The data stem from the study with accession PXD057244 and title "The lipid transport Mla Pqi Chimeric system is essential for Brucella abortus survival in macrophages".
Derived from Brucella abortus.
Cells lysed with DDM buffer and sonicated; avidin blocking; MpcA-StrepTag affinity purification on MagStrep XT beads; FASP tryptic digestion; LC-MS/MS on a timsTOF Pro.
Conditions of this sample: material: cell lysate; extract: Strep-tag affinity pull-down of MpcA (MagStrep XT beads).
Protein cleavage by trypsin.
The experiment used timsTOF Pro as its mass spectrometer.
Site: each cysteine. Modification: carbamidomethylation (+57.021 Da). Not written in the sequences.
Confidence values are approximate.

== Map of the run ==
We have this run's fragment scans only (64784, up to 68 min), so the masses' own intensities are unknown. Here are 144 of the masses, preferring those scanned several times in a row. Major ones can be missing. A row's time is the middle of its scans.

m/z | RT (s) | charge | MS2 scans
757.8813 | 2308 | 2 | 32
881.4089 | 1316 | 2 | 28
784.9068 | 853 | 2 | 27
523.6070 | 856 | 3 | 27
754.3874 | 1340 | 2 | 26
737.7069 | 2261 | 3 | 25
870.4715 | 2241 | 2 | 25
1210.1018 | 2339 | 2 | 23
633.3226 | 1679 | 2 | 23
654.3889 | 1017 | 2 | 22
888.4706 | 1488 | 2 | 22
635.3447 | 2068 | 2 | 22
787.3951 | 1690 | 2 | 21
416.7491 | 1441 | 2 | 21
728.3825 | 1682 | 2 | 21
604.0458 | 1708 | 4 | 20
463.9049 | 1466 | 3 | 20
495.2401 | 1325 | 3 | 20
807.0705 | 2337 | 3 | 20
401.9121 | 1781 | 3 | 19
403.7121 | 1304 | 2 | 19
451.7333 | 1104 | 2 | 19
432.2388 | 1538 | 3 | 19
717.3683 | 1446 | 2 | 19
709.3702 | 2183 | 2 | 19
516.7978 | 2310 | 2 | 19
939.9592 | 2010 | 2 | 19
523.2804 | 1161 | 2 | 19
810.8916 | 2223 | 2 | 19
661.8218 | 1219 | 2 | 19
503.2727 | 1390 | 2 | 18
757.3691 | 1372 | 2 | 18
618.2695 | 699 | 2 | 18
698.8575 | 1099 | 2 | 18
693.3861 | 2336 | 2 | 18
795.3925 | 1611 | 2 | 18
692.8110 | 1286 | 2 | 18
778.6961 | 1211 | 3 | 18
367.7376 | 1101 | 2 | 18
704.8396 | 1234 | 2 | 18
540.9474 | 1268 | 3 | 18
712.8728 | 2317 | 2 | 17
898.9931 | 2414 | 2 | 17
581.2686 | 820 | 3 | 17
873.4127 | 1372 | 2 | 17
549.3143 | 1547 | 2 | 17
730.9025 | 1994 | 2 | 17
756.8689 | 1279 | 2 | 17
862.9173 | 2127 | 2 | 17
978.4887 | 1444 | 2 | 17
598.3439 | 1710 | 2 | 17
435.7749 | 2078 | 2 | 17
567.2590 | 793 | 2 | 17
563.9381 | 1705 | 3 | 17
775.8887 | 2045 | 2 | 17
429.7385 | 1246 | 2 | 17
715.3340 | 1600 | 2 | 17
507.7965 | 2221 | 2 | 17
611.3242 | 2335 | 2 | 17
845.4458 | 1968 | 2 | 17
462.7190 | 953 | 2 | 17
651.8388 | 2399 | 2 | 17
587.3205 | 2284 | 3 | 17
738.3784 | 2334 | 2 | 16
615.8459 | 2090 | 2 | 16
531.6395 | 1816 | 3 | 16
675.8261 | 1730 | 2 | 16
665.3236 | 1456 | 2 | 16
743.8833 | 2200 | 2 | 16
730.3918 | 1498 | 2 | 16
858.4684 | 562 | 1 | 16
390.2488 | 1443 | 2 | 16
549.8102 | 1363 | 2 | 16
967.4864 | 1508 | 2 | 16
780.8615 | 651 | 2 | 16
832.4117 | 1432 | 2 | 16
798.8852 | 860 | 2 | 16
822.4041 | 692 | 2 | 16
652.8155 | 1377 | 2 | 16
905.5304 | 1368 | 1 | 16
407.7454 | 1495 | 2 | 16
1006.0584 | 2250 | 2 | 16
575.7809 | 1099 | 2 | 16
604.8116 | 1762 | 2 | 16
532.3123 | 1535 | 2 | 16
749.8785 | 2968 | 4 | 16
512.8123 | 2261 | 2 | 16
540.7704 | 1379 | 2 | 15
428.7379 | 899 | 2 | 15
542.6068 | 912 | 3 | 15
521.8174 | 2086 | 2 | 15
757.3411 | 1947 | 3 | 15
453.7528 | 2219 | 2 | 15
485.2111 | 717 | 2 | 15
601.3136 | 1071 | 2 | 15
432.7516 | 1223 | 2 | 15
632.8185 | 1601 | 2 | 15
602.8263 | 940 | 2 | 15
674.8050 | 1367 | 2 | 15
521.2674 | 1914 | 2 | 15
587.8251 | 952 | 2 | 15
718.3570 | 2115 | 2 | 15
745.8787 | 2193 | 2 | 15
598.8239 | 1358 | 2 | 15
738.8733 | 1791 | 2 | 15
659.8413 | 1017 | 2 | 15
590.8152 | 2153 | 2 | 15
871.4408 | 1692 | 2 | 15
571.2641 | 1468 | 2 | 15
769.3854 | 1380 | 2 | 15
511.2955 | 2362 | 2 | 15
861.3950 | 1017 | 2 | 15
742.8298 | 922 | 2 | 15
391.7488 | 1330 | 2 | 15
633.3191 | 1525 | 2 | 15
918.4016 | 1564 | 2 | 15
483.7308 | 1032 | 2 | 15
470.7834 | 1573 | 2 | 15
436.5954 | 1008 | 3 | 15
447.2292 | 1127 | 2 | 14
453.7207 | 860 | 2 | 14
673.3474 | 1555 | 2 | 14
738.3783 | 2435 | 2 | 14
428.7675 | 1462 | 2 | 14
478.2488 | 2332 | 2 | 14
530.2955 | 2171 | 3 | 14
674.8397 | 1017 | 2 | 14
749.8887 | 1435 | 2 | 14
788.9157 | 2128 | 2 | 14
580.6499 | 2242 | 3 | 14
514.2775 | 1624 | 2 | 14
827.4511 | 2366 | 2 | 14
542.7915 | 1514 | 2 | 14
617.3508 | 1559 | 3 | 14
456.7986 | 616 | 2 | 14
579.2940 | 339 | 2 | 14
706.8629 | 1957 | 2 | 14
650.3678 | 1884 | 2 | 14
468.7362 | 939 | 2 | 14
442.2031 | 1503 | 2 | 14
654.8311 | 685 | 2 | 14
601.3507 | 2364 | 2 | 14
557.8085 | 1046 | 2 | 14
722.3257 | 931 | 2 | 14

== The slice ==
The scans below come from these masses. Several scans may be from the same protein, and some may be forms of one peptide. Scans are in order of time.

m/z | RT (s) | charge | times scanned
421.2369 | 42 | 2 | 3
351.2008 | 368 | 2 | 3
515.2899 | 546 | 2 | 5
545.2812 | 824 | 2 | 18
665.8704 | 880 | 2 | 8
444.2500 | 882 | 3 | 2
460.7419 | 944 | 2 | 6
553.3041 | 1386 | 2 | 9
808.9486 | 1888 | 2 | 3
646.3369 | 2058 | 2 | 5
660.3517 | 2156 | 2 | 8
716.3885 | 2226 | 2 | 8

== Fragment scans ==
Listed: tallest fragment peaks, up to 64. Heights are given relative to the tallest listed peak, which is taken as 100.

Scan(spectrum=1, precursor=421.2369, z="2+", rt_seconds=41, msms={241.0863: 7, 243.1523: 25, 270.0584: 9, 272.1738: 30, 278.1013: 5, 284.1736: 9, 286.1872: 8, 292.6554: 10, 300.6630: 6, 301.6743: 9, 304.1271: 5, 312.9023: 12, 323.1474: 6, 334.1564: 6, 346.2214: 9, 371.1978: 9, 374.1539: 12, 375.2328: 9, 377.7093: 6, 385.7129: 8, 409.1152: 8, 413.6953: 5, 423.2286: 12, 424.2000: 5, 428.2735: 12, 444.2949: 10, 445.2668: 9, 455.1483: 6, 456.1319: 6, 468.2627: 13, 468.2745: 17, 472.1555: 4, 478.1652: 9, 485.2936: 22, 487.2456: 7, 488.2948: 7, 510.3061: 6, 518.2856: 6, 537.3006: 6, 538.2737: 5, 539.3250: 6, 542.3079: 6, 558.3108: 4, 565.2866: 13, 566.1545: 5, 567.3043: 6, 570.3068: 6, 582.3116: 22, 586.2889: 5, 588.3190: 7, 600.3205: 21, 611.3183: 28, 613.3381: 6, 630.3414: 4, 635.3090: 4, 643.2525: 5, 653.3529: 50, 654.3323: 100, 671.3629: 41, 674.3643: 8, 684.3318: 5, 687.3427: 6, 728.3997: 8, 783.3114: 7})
Annotation: {"272.1738": "y2 +PR", "428.2735": "y3 +R", "485.2936": "y4 +G", "243.1523": "y4^2", "600.3205": "y5 +N(+0.98)", "300.6630": "y5^2", "671.3629": "y6 +A", "385.7129": "y7^2 +V", "570.3068": "b6", "468.2627": "y4-17", "654.3323": "y6-17", "542.3079": "a6"}
Proposed sequence: AVAN(+0.98)GRPR, probability 0.99
From: Large ribosomal subunit protein uL18 (rplR, Q57CS4)

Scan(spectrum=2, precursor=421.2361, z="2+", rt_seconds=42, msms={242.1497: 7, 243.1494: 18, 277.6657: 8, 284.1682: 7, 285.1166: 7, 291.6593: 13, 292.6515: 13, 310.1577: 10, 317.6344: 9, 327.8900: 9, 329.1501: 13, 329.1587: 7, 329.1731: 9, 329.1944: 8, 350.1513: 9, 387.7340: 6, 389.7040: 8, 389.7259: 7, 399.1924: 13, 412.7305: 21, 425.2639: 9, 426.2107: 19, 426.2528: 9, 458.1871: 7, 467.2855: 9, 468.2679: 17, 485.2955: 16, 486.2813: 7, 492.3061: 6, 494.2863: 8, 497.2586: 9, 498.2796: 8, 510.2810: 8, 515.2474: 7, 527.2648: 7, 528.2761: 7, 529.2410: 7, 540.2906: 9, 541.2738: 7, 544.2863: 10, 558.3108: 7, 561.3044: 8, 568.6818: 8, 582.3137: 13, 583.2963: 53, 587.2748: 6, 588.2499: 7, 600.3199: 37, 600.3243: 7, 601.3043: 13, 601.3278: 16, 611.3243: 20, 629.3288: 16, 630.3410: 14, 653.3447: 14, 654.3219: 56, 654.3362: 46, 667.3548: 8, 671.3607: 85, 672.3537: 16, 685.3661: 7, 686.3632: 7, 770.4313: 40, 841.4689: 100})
Same precursor as scan 1 and at about the same time. The peaks in common include that scan's y4, y4^2, y5 and y6.
Annotation: {"485.2955": "y4", "243.1494": "y4^2", "600.3199": "y5 +N(+0.98)", "671.3607": "y6 +A", "770.4313": "y7 +V", "242.1497": "b3 +AVA", "667.3548": "b7", "467.2855": "y4-18", "468.2679": "y4-17", "583.2963": "y5-17", "654.3362": "y6-17", "412.7305": "p-17^2", "841.4689": "p", "329.1587": "N(+0.98)GR internal", "426.2107": "N(+0.98)GRP internal", "601.3278": "y5 isotope"}
Proposed sequence: AVAN(+0.98)GRPR, probability 0.98
From: Large ribosomal subunit protein uL18 (rplR, Q57CS4)

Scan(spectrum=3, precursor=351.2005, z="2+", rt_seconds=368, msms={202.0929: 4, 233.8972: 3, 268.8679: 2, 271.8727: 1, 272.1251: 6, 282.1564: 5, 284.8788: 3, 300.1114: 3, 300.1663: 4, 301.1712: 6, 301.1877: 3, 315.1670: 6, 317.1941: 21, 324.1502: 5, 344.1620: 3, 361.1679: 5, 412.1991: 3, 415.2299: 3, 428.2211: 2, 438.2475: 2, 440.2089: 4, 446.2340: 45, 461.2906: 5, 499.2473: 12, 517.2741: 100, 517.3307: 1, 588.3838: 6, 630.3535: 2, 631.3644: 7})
Annotation: {"317.1941": "y3 +AAR", "446.2340": "y4 +E", "517.2741": "y5 +A", "630.3535": "y6 +L", "300.1663": "y3-17", "428.2211": "y4-18", "272.1251": "AEA internal"}
Proposed sequence: ALAEAAR, probability 0.99
From: Large ribosomal subunit protein uL18 (rplR, Q57CS4)

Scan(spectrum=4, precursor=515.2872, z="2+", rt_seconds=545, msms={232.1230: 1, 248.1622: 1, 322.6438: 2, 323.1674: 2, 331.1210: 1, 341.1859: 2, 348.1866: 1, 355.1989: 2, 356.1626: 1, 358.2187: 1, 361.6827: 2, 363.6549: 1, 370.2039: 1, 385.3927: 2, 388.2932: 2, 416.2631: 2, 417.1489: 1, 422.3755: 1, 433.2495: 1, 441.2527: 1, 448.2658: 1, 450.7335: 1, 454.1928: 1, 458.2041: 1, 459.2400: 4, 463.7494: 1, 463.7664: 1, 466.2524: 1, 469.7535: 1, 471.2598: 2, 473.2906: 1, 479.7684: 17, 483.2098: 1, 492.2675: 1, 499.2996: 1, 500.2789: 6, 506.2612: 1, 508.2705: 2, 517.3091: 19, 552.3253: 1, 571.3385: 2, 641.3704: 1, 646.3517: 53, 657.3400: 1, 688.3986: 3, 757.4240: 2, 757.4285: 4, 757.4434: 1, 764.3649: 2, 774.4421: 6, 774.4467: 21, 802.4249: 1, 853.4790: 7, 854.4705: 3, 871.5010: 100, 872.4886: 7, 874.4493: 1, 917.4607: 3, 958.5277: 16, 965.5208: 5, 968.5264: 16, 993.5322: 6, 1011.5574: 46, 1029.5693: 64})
Annotation: {"416.2631": "y3 +LQR", "517.3091": "y4 +T", "646.3517": "y5 +E", "774.4467": "y6 +K", "871.5010": "y7 +P", "958.5277": "y8 +S", "479.7684": "y8^2", "499.2996": "y4-18", "500.2789": "y4-17", "757.4240": "y6-17", "853.4790": "y7-18", "854.4705": "y7-17", "471.2598": "y8-17^2", "355.1989": "b7-18^2", "1029.5693": "p"}
Proposed sequence: ASPKETLQR, probability 0.99
From: Large ribosomal subunit protein uL18 (rplR, Q57CS4)

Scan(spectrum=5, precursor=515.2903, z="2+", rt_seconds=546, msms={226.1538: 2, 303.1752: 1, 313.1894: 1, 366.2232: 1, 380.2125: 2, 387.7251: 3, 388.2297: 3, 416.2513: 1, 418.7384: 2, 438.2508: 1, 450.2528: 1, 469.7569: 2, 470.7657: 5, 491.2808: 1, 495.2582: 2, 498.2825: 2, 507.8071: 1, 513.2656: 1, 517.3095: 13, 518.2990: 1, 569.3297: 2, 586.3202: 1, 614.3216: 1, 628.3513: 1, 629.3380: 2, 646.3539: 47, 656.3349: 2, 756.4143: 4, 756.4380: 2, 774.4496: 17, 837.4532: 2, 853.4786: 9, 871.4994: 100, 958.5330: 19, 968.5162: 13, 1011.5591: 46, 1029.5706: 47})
Same precursor as scan 4 and at about the same time. Recurring here: scan 4's y4, y5, y6, y7 and y8.
Annotation: {"303.1752": "y2 +QR", "517.3095": "y4 +TL", "646.3539": "y5 +E", "774.4496": "y6 +K", "387.7251": "y6^2", "871.4994": "y7 +P", "958.5330": "y8 +S", "513.2656": "b5", "614.3216": "b6 +T", "628.3513": "y5-18", "756.4380": "y6-18", "853.4786": "y7-18", "470.7657": "y8-18^2", "495.2582": "b5-18", "837.4532": "b8-18", "586.3202": "a6", "1029.5706": "p", "226.1538": "PK internal", "313.1894": "SPK internal", "569.3297": "PKETL internal"}
Proposed sequence: ASPKETLQR, probability 0.99
From: Large ribosomal subunit protein uL18 (rplR, Q57CS4)

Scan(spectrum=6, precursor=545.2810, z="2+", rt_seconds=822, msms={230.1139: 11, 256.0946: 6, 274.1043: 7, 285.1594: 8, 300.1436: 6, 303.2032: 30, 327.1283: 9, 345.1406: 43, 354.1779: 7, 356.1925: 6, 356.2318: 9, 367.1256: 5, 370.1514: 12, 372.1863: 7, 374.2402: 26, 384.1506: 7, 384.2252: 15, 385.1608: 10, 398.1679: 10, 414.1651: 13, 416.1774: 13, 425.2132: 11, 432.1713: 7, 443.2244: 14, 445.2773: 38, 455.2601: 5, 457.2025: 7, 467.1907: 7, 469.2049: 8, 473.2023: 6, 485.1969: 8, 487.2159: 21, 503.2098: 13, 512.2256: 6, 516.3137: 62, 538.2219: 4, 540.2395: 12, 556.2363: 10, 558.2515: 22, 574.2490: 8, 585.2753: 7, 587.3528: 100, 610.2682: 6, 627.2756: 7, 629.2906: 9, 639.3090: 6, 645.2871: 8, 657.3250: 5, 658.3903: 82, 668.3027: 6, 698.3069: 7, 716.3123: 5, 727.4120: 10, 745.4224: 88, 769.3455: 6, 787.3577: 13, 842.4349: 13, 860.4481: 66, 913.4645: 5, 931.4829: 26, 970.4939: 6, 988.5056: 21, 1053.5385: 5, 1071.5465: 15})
Annotation: {"303.2032": "y3 +VGK", "374.2402": "y4 +A", "445.2773": "y5 +A", "516.3137": "y6 +A", "587.3528": "y7 +A", "658.3903": "y8 +A", "745.4224": "y9 +S", "860.4481": "y10 +D", "931.4829": "y11 +A", "988.5056": "y12 +G", "230.1139": "b3 +TGA", "345.1406": "b4 +D", "432.1713": "b5 +S", "503.2098": "b6 +A", "574.2490": "b7 +A", "645.2871": "b8 +A", "787.3577": "b10 +AA", "356.2318": "y4-18", "727.4120": "y9-18", "842.4349": "y10-18", "970.4939": "y12-18", "327.1283": "b4-18", "414.1651": "b5-18", "485.1969": "b6-18", "556.2363": "b7-18", "627.2756": "b8-18", "698.3069": "b9-18", "769.3455": "b10-18", "256.0946": "ADS-18 internal", "274.1043": "ADS internal"}
Proposed sequence: TGADSAAAAAVGK, probability 0.99
From: Large ribosomal subunit protein uL18 (rplR, Q57CS4)

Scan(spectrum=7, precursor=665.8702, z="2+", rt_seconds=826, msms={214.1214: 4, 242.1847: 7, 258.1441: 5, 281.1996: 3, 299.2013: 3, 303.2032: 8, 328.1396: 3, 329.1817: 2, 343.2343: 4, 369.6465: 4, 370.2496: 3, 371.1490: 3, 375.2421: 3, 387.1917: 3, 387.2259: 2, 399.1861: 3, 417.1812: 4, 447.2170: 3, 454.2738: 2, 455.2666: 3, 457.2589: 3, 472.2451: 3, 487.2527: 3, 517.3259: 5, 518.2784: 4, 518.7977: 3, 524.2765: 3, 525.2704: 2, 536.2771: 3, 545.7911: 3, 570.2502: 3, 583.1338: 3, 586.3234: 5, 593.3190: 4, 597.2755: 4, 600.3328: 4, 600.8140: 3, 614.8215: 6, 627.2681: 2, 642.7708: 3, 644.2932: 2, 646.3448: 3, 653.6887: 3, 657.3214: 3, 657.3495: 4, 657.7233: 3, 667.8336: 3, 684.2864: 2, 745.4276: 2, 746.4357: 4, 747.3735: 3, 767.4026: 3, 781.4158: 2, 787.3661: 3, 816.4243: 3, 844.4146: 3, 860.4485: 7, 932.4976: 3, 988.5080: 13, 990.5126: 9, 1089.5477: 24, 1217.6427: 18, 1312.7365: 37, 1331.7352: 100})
Compared with scan 6, this peptide measures about 241.18 Da heavier. Shared peaks include scan 6's y3, y9, y10 and y12. Shifted by that mass: that scan's b4 to 586.3234 (b6 here).
Annotation: {"303.2032": "y3 +VGK", "745.4276": "y9", "860.4485": "y10 +D", "988.5080": "y12 +GA", "1089.5477": "y13 +T", "1217.6427": "y14 +K", "242.1847": "b2 +LK", "343.2343": "b3 +T", "586.3234": "b6 +GAD", "536.2771": "y13-18^2", "600.3328": "y14-18^2", "600.8140": "y14-17^2", "454.2738": "b5-17", "657.3495": "p-17^2"}
Proposed sequence: LKTGADSAAAAAVGK, probability 0.90
From: Large ribosomal subunit protein uL18 (rplR, Q57CS4)

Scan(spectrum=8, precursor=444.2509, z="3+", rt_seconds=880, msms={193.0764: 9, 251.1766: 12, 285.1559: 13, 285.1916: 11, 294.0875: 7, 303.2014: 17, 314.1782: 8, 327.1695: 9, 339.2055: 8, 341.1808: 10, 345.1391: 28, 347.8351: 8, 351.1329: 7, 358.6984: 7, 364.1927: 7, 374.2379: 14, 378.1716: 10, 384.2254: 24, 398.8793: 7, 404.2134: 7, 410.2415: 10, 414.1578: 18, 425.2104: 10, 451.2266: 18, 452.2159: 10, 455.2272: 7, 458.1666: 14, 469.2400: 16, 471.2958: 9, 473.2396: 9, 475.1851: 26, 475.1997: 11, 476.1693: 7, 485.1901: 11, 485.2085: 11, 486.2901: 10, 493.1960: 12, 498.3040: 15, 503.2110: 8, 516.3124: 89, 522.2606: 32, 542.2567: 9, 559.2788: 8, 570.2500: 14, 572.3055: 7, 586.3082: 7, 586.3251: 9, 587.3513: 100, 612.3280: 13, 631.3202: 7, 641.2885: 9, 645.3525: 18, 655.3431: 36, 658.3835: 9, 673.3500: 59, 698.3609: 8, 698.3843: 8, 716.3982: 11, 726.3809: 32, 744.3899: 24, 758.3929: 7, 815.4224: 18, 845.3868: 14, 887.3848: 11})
Against scan 6, this peptide measures about 241.18 Da heavier. Recurring here: scan 6's y3, y4, y6, y7 and y8. Moved by the same mass: scan 6's b3 to 471.2958 (b5 here), b4 to 586.3251 (b6 here), b5 to 673.3500 (b7 here), b6 to 744.3899 (b8 here), b7 to 815.4224 (b9 here).
Annotation: {"303.2014": "y3 +VGK", "374.2379": "y4 +A", "516.3124": "y6 +AA", "587.3513": "y7 +A", "658.3835": "y8 +A", "471.2958": "b5", "586.3251": "b6 +D", "673.3500": "b7 +S", "744.3899": "b8 +A", "815.4224": "b9 +A", "285.1916": "y3-18", "655.3431": "b7-18", "726.3809": "b8-18", "645.3525": "a7", "285.1559": "AAAA internal", "345.1391": "TGAD internal"}
Proposed sequence: LKTGADSAAAAAVGK, probability 0.99
From: Large ribosomal subunit protein uL18 (rplR, Q57CS4)

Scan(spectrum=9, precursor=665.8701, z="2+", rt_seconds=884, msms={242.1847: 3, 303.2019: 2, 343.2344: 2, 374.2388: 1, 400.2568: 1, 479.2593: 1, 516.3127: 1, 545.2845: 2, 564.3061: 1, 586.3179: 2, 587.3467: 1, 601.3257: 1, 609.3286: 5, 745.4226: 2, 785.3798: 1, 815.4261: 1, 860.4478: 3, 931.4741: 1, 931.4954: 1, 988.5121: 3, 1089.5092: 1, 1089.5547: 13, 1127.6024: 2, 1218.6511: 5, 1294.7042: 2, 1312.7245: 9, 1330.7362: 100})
The same precursor as scan 7. The peaks in common include scan 7's b2, b3, b6, y3, y9, y10, y12 and y13.
Annotation: {"303.2019": "y3 +VGK", "374.2388": "y4 +A", "516.3127": "y6 +AA", "587.3467": "y7 +A", "745.4226": "y9 +SA", "860.4478": "y10 +D", "931.4741": "y11 +A", "988.5121": "y12 +G", "1089.5547": "y13 +T", "545.2845": "y13^2", "609.3286": "y14^2 +K", "242.1847": "b2 +LK", "343.2344": "b3 +T", "400.2568": "b4 +G", "586.3179": "b6 +AD", "815.4261": "b9 +SAA", "479.2593": "b11^2 +AA", "1127.6024": "b13 +AV", "564.3061": "b13^2", "1330.7362": "p"}
Proposed sequence: LKTGADSAAAAAVGK, probability 0.99
From: Large ribosomal subunit protein uL18 (rplR, Q57CS4)

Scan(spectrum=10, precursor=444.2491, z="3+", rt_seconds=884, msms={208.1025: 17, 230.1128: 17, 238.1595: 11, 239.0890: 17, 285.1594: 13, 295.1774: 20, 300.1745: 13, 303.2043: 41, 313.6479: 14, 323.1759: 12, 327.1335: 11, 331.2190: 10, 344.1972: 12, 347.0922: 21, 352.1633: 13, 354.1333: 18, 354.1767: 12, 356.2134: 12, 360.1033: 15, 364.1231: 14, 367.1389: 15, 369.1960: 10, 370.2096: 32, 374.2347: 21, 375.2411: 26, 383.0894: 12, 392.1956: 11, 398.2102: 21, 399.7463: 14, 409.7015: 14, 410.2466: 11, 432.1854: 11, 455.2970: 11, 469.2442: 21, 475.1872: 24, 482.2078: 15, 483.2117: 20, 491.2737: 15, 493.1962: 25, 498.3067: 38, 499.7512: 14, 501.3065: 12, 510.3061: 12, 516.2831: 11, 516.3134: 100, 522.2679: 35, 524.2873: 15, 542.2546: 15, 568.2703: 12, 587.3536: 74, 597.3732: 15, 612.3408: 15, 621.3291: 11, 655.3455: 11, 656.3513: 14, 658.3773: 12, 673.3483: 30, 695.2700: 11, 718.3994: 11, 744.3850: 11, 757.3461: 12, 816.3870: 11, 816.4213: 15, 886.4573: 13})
The same neutral mass as scan 9, in a different charge state and at about the same time. The peaks in common include that scan's y3, y4, y6 and y7.
Annotation: {"303.2043": "y3 +VGK", "374.2347": "y4 +A", "516.3134": "y6 +AA", "587.3536": "y7 +A", "658.3773": "y8 +A", "673.3483": "b7", "744.3850": "b8 +A", "886.4573": "b10 +AA", "655.3455": "b7-18", "230.1128": "TGA internal"}
Proposed sequence: LKTGADSAAAAAVGK, probability 0.90
From: Large ribosomal subunit protein uL18 (rplR, Q57CS4)

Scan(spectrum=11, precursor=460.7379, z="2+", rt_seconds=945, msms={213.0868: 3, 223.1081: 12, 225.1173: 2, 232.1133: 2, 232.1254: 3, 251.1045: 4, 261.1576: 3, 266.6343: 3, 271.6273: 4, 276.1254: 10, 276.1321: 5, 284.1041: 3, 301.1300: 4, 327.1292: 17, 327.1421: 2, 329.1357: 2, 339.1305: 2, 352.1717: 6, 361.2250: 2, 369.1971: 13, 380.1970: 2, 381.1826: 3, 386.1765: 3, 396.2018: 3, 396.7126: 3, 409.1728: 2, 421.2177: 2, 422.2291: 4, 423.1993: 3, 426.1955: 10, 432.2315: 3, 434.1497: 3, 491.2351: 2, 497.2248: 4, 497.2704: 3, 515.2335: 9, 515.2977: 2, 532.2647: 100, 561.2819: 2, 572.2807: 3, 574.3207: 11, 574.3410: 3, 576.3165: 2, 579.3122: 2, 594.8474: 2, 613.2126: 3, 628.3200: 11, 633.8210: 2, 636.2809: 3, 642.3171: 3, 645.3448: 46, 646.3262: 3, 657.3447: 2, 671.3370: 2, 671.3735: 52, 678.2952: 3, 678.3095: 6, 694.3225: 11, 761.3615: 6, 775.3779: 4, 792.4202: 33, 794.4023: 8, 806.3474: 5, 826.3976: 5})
Annotation: {"369.1971": "y3 +HGR", "532.2647": "y4 +Y", "266.6343": "y4^2", "645.3448": "y5 +I", "792.4202": "y6 +F", "396.7126": "y6^2", "432.2315": "y7^2 +A", "276.1321": "b3 +GAF", "352.1717": "y3-17", "515.2335": "y4-17", "628.3200": "y5-17", "775.3779": "y6-17", "671.3370": "b6-18", "261.1576": "FI internal", "301.1300": "YH internal", "561.2819": "FIYH internal"}
Proposed sequence: GAFIYHGR, probability 0.90
From: Large ribosomal subunit protein uL18 (rplR, Q57CS4)

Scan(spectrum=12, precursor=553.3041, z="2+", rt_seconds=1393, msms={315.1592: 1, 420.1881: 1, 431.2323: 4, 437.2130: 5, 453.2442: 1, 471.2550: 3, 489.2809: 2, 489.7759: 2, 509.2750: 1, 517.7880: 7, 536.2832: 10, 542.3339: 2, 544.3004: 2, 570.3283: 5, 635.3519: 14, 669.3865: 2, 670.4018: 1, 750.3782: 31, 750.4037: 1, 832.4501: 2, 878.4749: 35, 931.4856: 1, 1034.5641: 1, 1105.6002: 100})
Annotation: {"437.2130": "y3 +FDR", "536.2832": "y4 +V", "635.3519": "y5 +V", "750.3782": "y6 +D", "878.4749": "y7 +K", "489.2809": "y8^2 +V", "1034.5641": "y9 +G", "517.7880": "y9^2", "471.2550": "b5", "570.3283": "b6 +V", "669.3865": "b7 +V", "931.4856": "b9 +FD", "420.1881": "y3-17", "431.2323": "y7-17^2", "509.2750": "y9-17^2", "453.2442": "b5-18", "542.3339": "a6", "544.3004": "p-18^2", "1105.6002": "p"}
Proposed sequence: AGVKDVVFDR, probability 0.99
From: Large ribosomal subunit protein uL18 (rplR, Q57CS4)

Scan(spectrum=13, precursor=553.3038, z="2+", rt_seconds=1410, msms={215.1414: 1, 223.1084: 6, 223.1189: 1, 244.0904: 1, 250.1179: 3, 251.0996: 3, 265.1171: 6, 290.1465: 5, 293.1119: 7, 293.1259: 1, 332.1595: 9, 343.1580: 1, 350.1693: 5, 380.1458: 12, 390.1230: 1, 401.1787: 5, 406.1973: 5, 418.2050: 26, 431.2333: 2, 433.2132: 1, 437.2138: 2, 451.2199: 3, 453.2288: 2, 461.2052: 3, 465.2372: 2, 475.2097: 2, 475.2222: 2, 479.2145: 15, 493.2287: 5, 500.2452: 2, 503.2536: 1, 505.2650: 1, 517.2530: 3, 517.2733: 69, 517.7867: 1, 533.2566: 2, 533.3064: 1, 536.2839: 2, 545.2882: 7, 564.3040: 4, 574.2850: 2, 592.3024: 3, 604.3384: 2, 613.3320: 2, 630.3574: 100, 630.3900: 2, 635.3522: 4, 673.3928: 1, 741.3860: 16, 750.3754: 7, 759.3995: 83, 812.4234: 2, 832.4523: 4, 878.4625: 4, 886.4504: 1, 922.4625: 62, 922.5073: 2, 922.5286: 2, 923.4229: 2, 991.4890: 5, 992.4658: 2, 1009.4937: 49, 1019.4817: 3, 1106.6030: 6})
The same precursor as scan 12 and at about the same time. Shared peaks include scan 12's y3, y4, y5, y6 and y9^2.
Annotation: {"290.1465": "y2 +DR", "437.2138": "y3 +F", "536.2839": "y4 +V", "635.3522": "y5 +V", "750.3754": "y6 +D", "517.7867": "y9^2 +GVK"}
Proposed sequence: AGVKDVVFDR, probability 0.90
From: Large ribosomal subunit protein uL18 (rplR, Q57CS4)

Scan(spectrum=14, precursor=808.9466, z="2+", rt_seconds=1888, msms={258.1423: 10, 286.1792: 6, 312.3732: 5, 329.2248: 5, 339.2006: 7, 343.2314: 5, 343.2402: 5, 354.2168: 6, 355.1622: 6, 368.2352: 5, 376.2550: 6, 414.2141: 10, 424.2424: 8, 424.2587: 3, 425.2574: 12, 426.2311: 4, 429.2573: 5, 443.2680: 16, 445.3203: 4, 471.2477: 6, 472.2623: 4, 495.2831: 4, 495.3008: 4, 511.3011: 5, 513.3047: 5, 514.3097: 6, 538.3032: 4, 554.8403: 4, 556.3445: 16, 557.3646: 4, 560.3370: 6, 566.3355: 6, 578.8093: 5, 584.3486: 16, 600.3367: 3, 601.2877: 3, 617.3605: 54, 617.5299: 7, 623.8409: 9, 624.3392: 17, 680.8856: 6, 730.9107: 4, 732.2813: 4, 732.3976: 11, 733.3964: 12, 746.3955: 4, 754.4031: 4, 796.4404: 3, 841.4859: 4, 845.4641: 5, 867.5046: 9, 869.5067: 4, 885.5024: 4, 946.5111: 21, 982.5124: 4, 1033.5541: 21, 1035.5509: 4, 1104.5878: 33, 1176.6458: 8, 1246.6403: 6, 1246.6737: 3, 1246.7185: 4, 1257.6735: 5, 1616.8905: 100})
Annotation: {"445.3203": "y4", "560.3370": "y5 +D", "617.3605": "y6 +G", "732.3976": "y7 +D", "845.4641": "y8 +L", "946.5111": "y9 +T", "1033.5541": "y10 +S", "1104.5878": "y11 +A", "1246.6737": "y13 +AA", "623.8409": "y13^2", "730.9107": "y15^2 +TL", "258.1423": "b3 +GVT", "513.3047": "b6 +LAA", "584.3486": "b7 +A", "885.5024": "b10 +STL", "600.3367": "y6-17", "424.2587": "b5-18", "495.3008": "b6-18", "566.3355": "b7-18", "754.4031": "b9-18", "867.5046": "b10-18", "982.5124": "b11-18", "556.3445": "a7", "1616.8905": "p", "286.1792": "TLA internal"}
Proposed sequence: GVTLAAASTLDGDLKGK, probability 0.99
From: Large ribosomal subunit protein uL18 (rplR, Q57CS4)

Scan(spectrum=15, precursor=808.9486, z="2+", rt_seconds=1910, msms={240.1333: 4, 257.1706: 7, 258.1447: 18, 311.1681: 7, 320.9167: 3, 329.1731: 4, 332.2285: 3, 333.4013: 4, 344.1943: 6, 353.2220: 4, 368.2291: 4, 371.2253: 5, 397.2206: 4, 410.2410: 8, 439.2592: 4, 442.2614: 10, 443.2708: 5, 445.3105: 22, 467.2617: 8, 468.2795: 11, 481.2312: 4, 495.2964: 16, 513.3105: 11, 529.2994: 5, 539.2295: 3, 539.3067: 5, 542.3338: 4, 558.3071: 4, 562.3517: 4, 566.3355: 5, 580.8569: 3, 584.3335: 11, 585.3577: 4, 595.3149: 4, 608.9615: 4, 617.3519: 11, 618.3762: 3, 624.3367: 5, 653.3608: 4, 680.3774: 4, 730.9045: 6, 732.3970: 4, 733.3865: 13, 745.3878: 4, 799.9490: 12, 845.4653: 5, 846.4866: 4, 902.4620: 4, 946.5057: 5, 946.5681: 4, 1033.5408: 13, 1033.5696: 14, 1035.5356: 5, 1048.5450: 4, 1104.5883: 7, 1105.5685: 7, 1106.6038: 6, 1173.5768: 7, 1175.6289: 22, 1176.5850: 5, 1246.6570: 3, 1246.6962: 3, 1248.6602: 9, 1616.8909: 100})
The same precursor as scan 14 and at about the same time. The peaks in common include scan 14's y6, y7, y8, y9, y10, y11, y13 and y15^2.
Annotation: {"332.2285": "y3 +KGK", "445.3105": "y4 +L", "617.3519": "y6 +GD", "732.3970": "y7 +D", "845.4653": "y8 +L", "946.5057": "y9 +T", "1033.5408": "y10 +S", "1104.5883": "y11 +A", "1175.6289": "y12 +A", "1246.6570": "y13 +A", "680.3774": "y14^2 +L", "730.9045": "y15^2 +T", "258.1447": "b3 +GVT", "371.2253": "b4 +L", "442.2614": "b5 +A", "513.3105": "b6 +A", "584.3335": "b7 +A", "542.3338": "y5-18", "240.1333": "b3-18", "353.2220": "b4-18", "495.2964": "b6-18", "566.3355": "b7-18", "653.3608": "b8-18", "799.9490": "p-18^2"}
Proposed sequence: GVTLAAASTLDGDLKGK, probability 0.99
From: Large ribosomal subunit protein uL18 (rplR, Q57CS4)

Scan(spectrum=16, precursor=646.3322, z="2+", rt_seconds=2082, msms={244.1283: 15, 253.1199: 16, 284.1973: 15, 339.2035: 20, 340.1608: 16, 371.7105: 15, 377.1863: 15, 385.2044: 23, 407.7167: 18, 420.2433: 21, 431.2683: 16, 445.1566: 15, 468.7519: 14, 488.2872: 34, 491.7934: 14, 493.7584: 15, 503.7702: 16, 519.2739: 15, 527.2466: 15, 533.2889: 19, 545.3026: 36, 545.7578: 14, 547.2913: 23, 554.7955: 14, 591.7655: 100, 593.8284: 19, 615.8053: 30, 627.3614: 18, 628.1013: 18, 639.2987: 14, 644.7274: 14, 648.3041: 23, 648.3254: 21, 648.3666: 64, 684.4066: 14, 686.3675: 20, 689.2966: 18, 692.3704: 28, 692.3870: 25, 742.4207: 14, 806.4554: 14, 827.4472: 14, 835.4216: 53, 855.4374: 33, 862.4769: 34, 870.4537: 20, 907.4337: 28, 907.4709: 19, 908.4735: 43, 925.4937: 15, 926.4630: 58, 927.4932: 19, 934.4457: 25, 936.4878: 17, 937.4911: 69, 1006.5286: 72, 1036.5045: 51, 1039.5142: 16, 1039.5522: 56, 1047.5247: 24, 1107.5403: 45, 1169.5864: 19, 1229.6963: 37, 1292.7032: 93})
Compared with scan 3, the neutral mass is about 590.26 Da heavier. Moved by the same mass: scan 3's y3 to 907.4709 (y9 here), y4 to 1036.5045 (y10 here), y5 to 1107.5403 (y11 here).
Annotation: {"253.1199": "y2 +SF", "907.4709": "y9", "1036.5045": "y10 +E", "1107.5403": "y11 +A", "385.2044": "b4", "926.4630": "b10", "1039.5522": "b11 +L", "545.7578": "y11-17^2", "908.4735": "b10-18", "554.7955": "b12-18^2"}
Proposed sequence: ALAEAAREGGLSF, probability 0.90
From: Large ribosomal subunit protein uL18 (rplR, Q57CS4)

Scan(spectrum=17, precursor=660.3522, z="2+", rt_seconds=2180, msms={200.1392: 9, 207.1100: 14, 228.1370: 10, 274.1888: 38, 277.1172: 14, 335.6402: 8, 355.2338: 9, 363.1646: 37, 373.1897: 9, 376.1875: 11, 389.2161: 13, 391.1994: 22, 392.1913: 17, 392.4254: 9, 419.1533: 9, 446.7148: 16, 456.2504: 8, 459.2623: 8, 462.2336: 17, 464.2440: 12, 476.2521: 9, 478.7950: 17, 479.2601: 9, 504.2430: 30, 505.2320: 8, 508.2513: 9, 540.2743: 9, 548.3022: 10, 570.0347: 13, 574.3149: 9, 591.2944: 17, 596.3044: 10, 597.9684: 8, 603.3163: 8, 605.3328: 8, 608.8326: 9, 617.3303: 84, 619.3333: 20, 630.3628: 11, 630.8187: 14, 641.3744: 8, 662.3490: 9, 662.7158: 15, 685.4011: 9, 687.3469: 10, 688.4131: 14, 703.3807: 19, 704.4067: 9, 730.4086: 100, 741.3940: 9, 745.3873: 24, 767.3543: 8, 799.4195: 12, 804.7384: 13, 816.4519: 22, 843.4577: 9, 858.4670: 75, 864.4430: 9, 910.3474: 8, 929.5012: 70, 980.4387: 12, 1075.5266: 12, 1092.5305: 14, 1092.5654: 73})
Annotation: {"274.1888": "y2 +VR", "389.2161": "y3 +D", "504.2430": "y4 +D", "617.3303": "y5 +I", "730.4086": "y6 +I", "858.4670": "y7 +Q", "929.5012": "y8 +A", "1092.5654": "y9 +Y", "228.1370": "b2 +NI", "391.1994": "b3 +Y", "462.2336": "b4 +A", "703.3807": "b6 +QI", "816.4519": "b7 +I", "456.2504": "y8-18^2", "1075.5266": "y9-17", "373.1897": "b3-18", "799.4195": "b7-17", "200.1392": "a2", "355.2338": "QII internal", "363.1646": "YAQ internal", "476.2521": "IYAQ internal"}
Proposed sequence: NIYAQIIDDVR, probability 0.99
From: Large ribosomal subunit protein uL18 (rplR, Q57CS4)

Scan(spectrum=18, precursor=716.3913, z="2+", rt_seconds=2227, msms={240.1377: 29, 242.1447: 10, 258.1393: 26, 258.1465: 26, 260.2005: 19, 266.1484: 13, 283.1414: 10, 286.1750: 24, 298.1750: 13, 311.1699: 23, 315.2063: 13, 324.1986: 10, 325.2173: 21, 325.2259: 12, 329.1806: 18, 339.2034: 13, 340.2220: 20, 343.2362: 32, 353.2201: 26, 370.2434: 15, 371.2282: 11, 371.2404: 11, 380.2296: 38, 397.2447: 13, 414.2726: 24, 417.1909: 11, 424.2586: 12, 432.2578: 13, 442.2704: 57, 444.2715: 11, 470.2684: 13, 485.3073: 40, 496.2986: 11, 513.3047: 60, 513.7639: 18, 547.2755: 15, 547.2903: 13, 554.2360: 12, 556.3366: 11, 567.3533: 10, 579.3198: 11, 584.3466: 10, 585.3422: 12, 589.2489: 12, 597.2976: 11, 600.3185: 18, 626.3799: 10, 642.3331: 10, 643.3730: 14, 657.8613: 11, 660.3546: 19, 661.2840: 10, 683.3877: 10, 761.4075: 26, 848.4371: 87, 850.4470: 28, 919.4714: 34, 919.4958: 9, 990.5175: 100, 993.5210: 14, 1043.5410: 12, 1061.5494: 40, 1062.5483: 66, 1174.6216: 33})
Relative to scan 14, the neutral mass is about 185.11 Da lighter. The peaks in common include that scan's b3, b6 and b7. Moved by the same mass: that scan's y7 to 547.2755 (y5 here), y8 to 660.3546 (y6 here), y9 to 761.4075 (y7 here), y10 to 848.4371 (y8 here), y11 to 919.4714 (y9 here).
Annotation: {"260.2005": "y2 +LK", "547.2755": "y5 +DGD", "660.3546": "y6 +L", "761.4075": "y7 +T", "848.4371": "y8 +S", "919.4714": "y9 +A", "990.5175": "y10 +A", "1061.5494": "y11 +A", "1174.6216": "y12 +L", "258.1465": "b3 +GVT", "371.2282": "b4 +L", "442.2704": "b5 +A", "513.3047": "b6 +A", "584.3466": "b7 +A", "642.3331": "y6-18", "1043.5410": "y11-18", "240.1377": "b3-18", "353.2201": "b4-18", "424.2586": "b5-18", "343.2362": "a4", "414.2726": "a5", "485.3073": "a6", "286.1750": "TLA internal"}
Proposed sequence: GVTLAAASTLDGDLK, probability 0.99
From: Large ribosomal subunit protein uL18 (rplR, Q57CS4)

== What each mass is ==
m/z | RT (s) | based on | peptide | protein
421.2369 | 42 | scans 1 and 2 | AVAN(+0.98)GRPR | rplR
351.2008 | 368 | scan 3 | ALAEAAR | rplR
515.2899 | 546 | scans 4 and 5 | ASPKETLQR | rplR
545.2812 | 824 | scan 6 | TGADSAAAAAVGK | rplR
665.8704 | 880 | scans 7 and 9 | LKTGADSAAAAAVGK | rplR
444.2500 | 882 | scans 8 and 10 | LKTGADSAAAAAVGK | rplR
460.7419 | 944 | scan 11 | GAFIYHGR | rplR
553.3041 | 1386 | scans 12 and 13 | AGVKDVVFDR | rplR
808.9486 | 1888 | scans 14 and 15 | GVTLAAASTLDGDLKGK | rplR
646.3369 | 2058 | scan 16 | ALAEAAREGGLSF | rplR
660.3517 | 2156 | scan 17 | NIYAQIIDDVR | rplR
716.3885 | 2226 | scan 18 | GVTLAAASTLDGDLK | rplR

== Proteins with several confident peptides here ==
- Scans 1, 2, 3, 4, 5, 6, 7, 8, 9, 10, 11, 12, 13, 14, 15, 16, 17 and 18: 11 peptides of Large ribosomal subunit protein uL18 (rplR, Q57CS4). These scans cover residues 2-10, 21-28, 37-79, 88-105 and 108-120 of its 120 residues.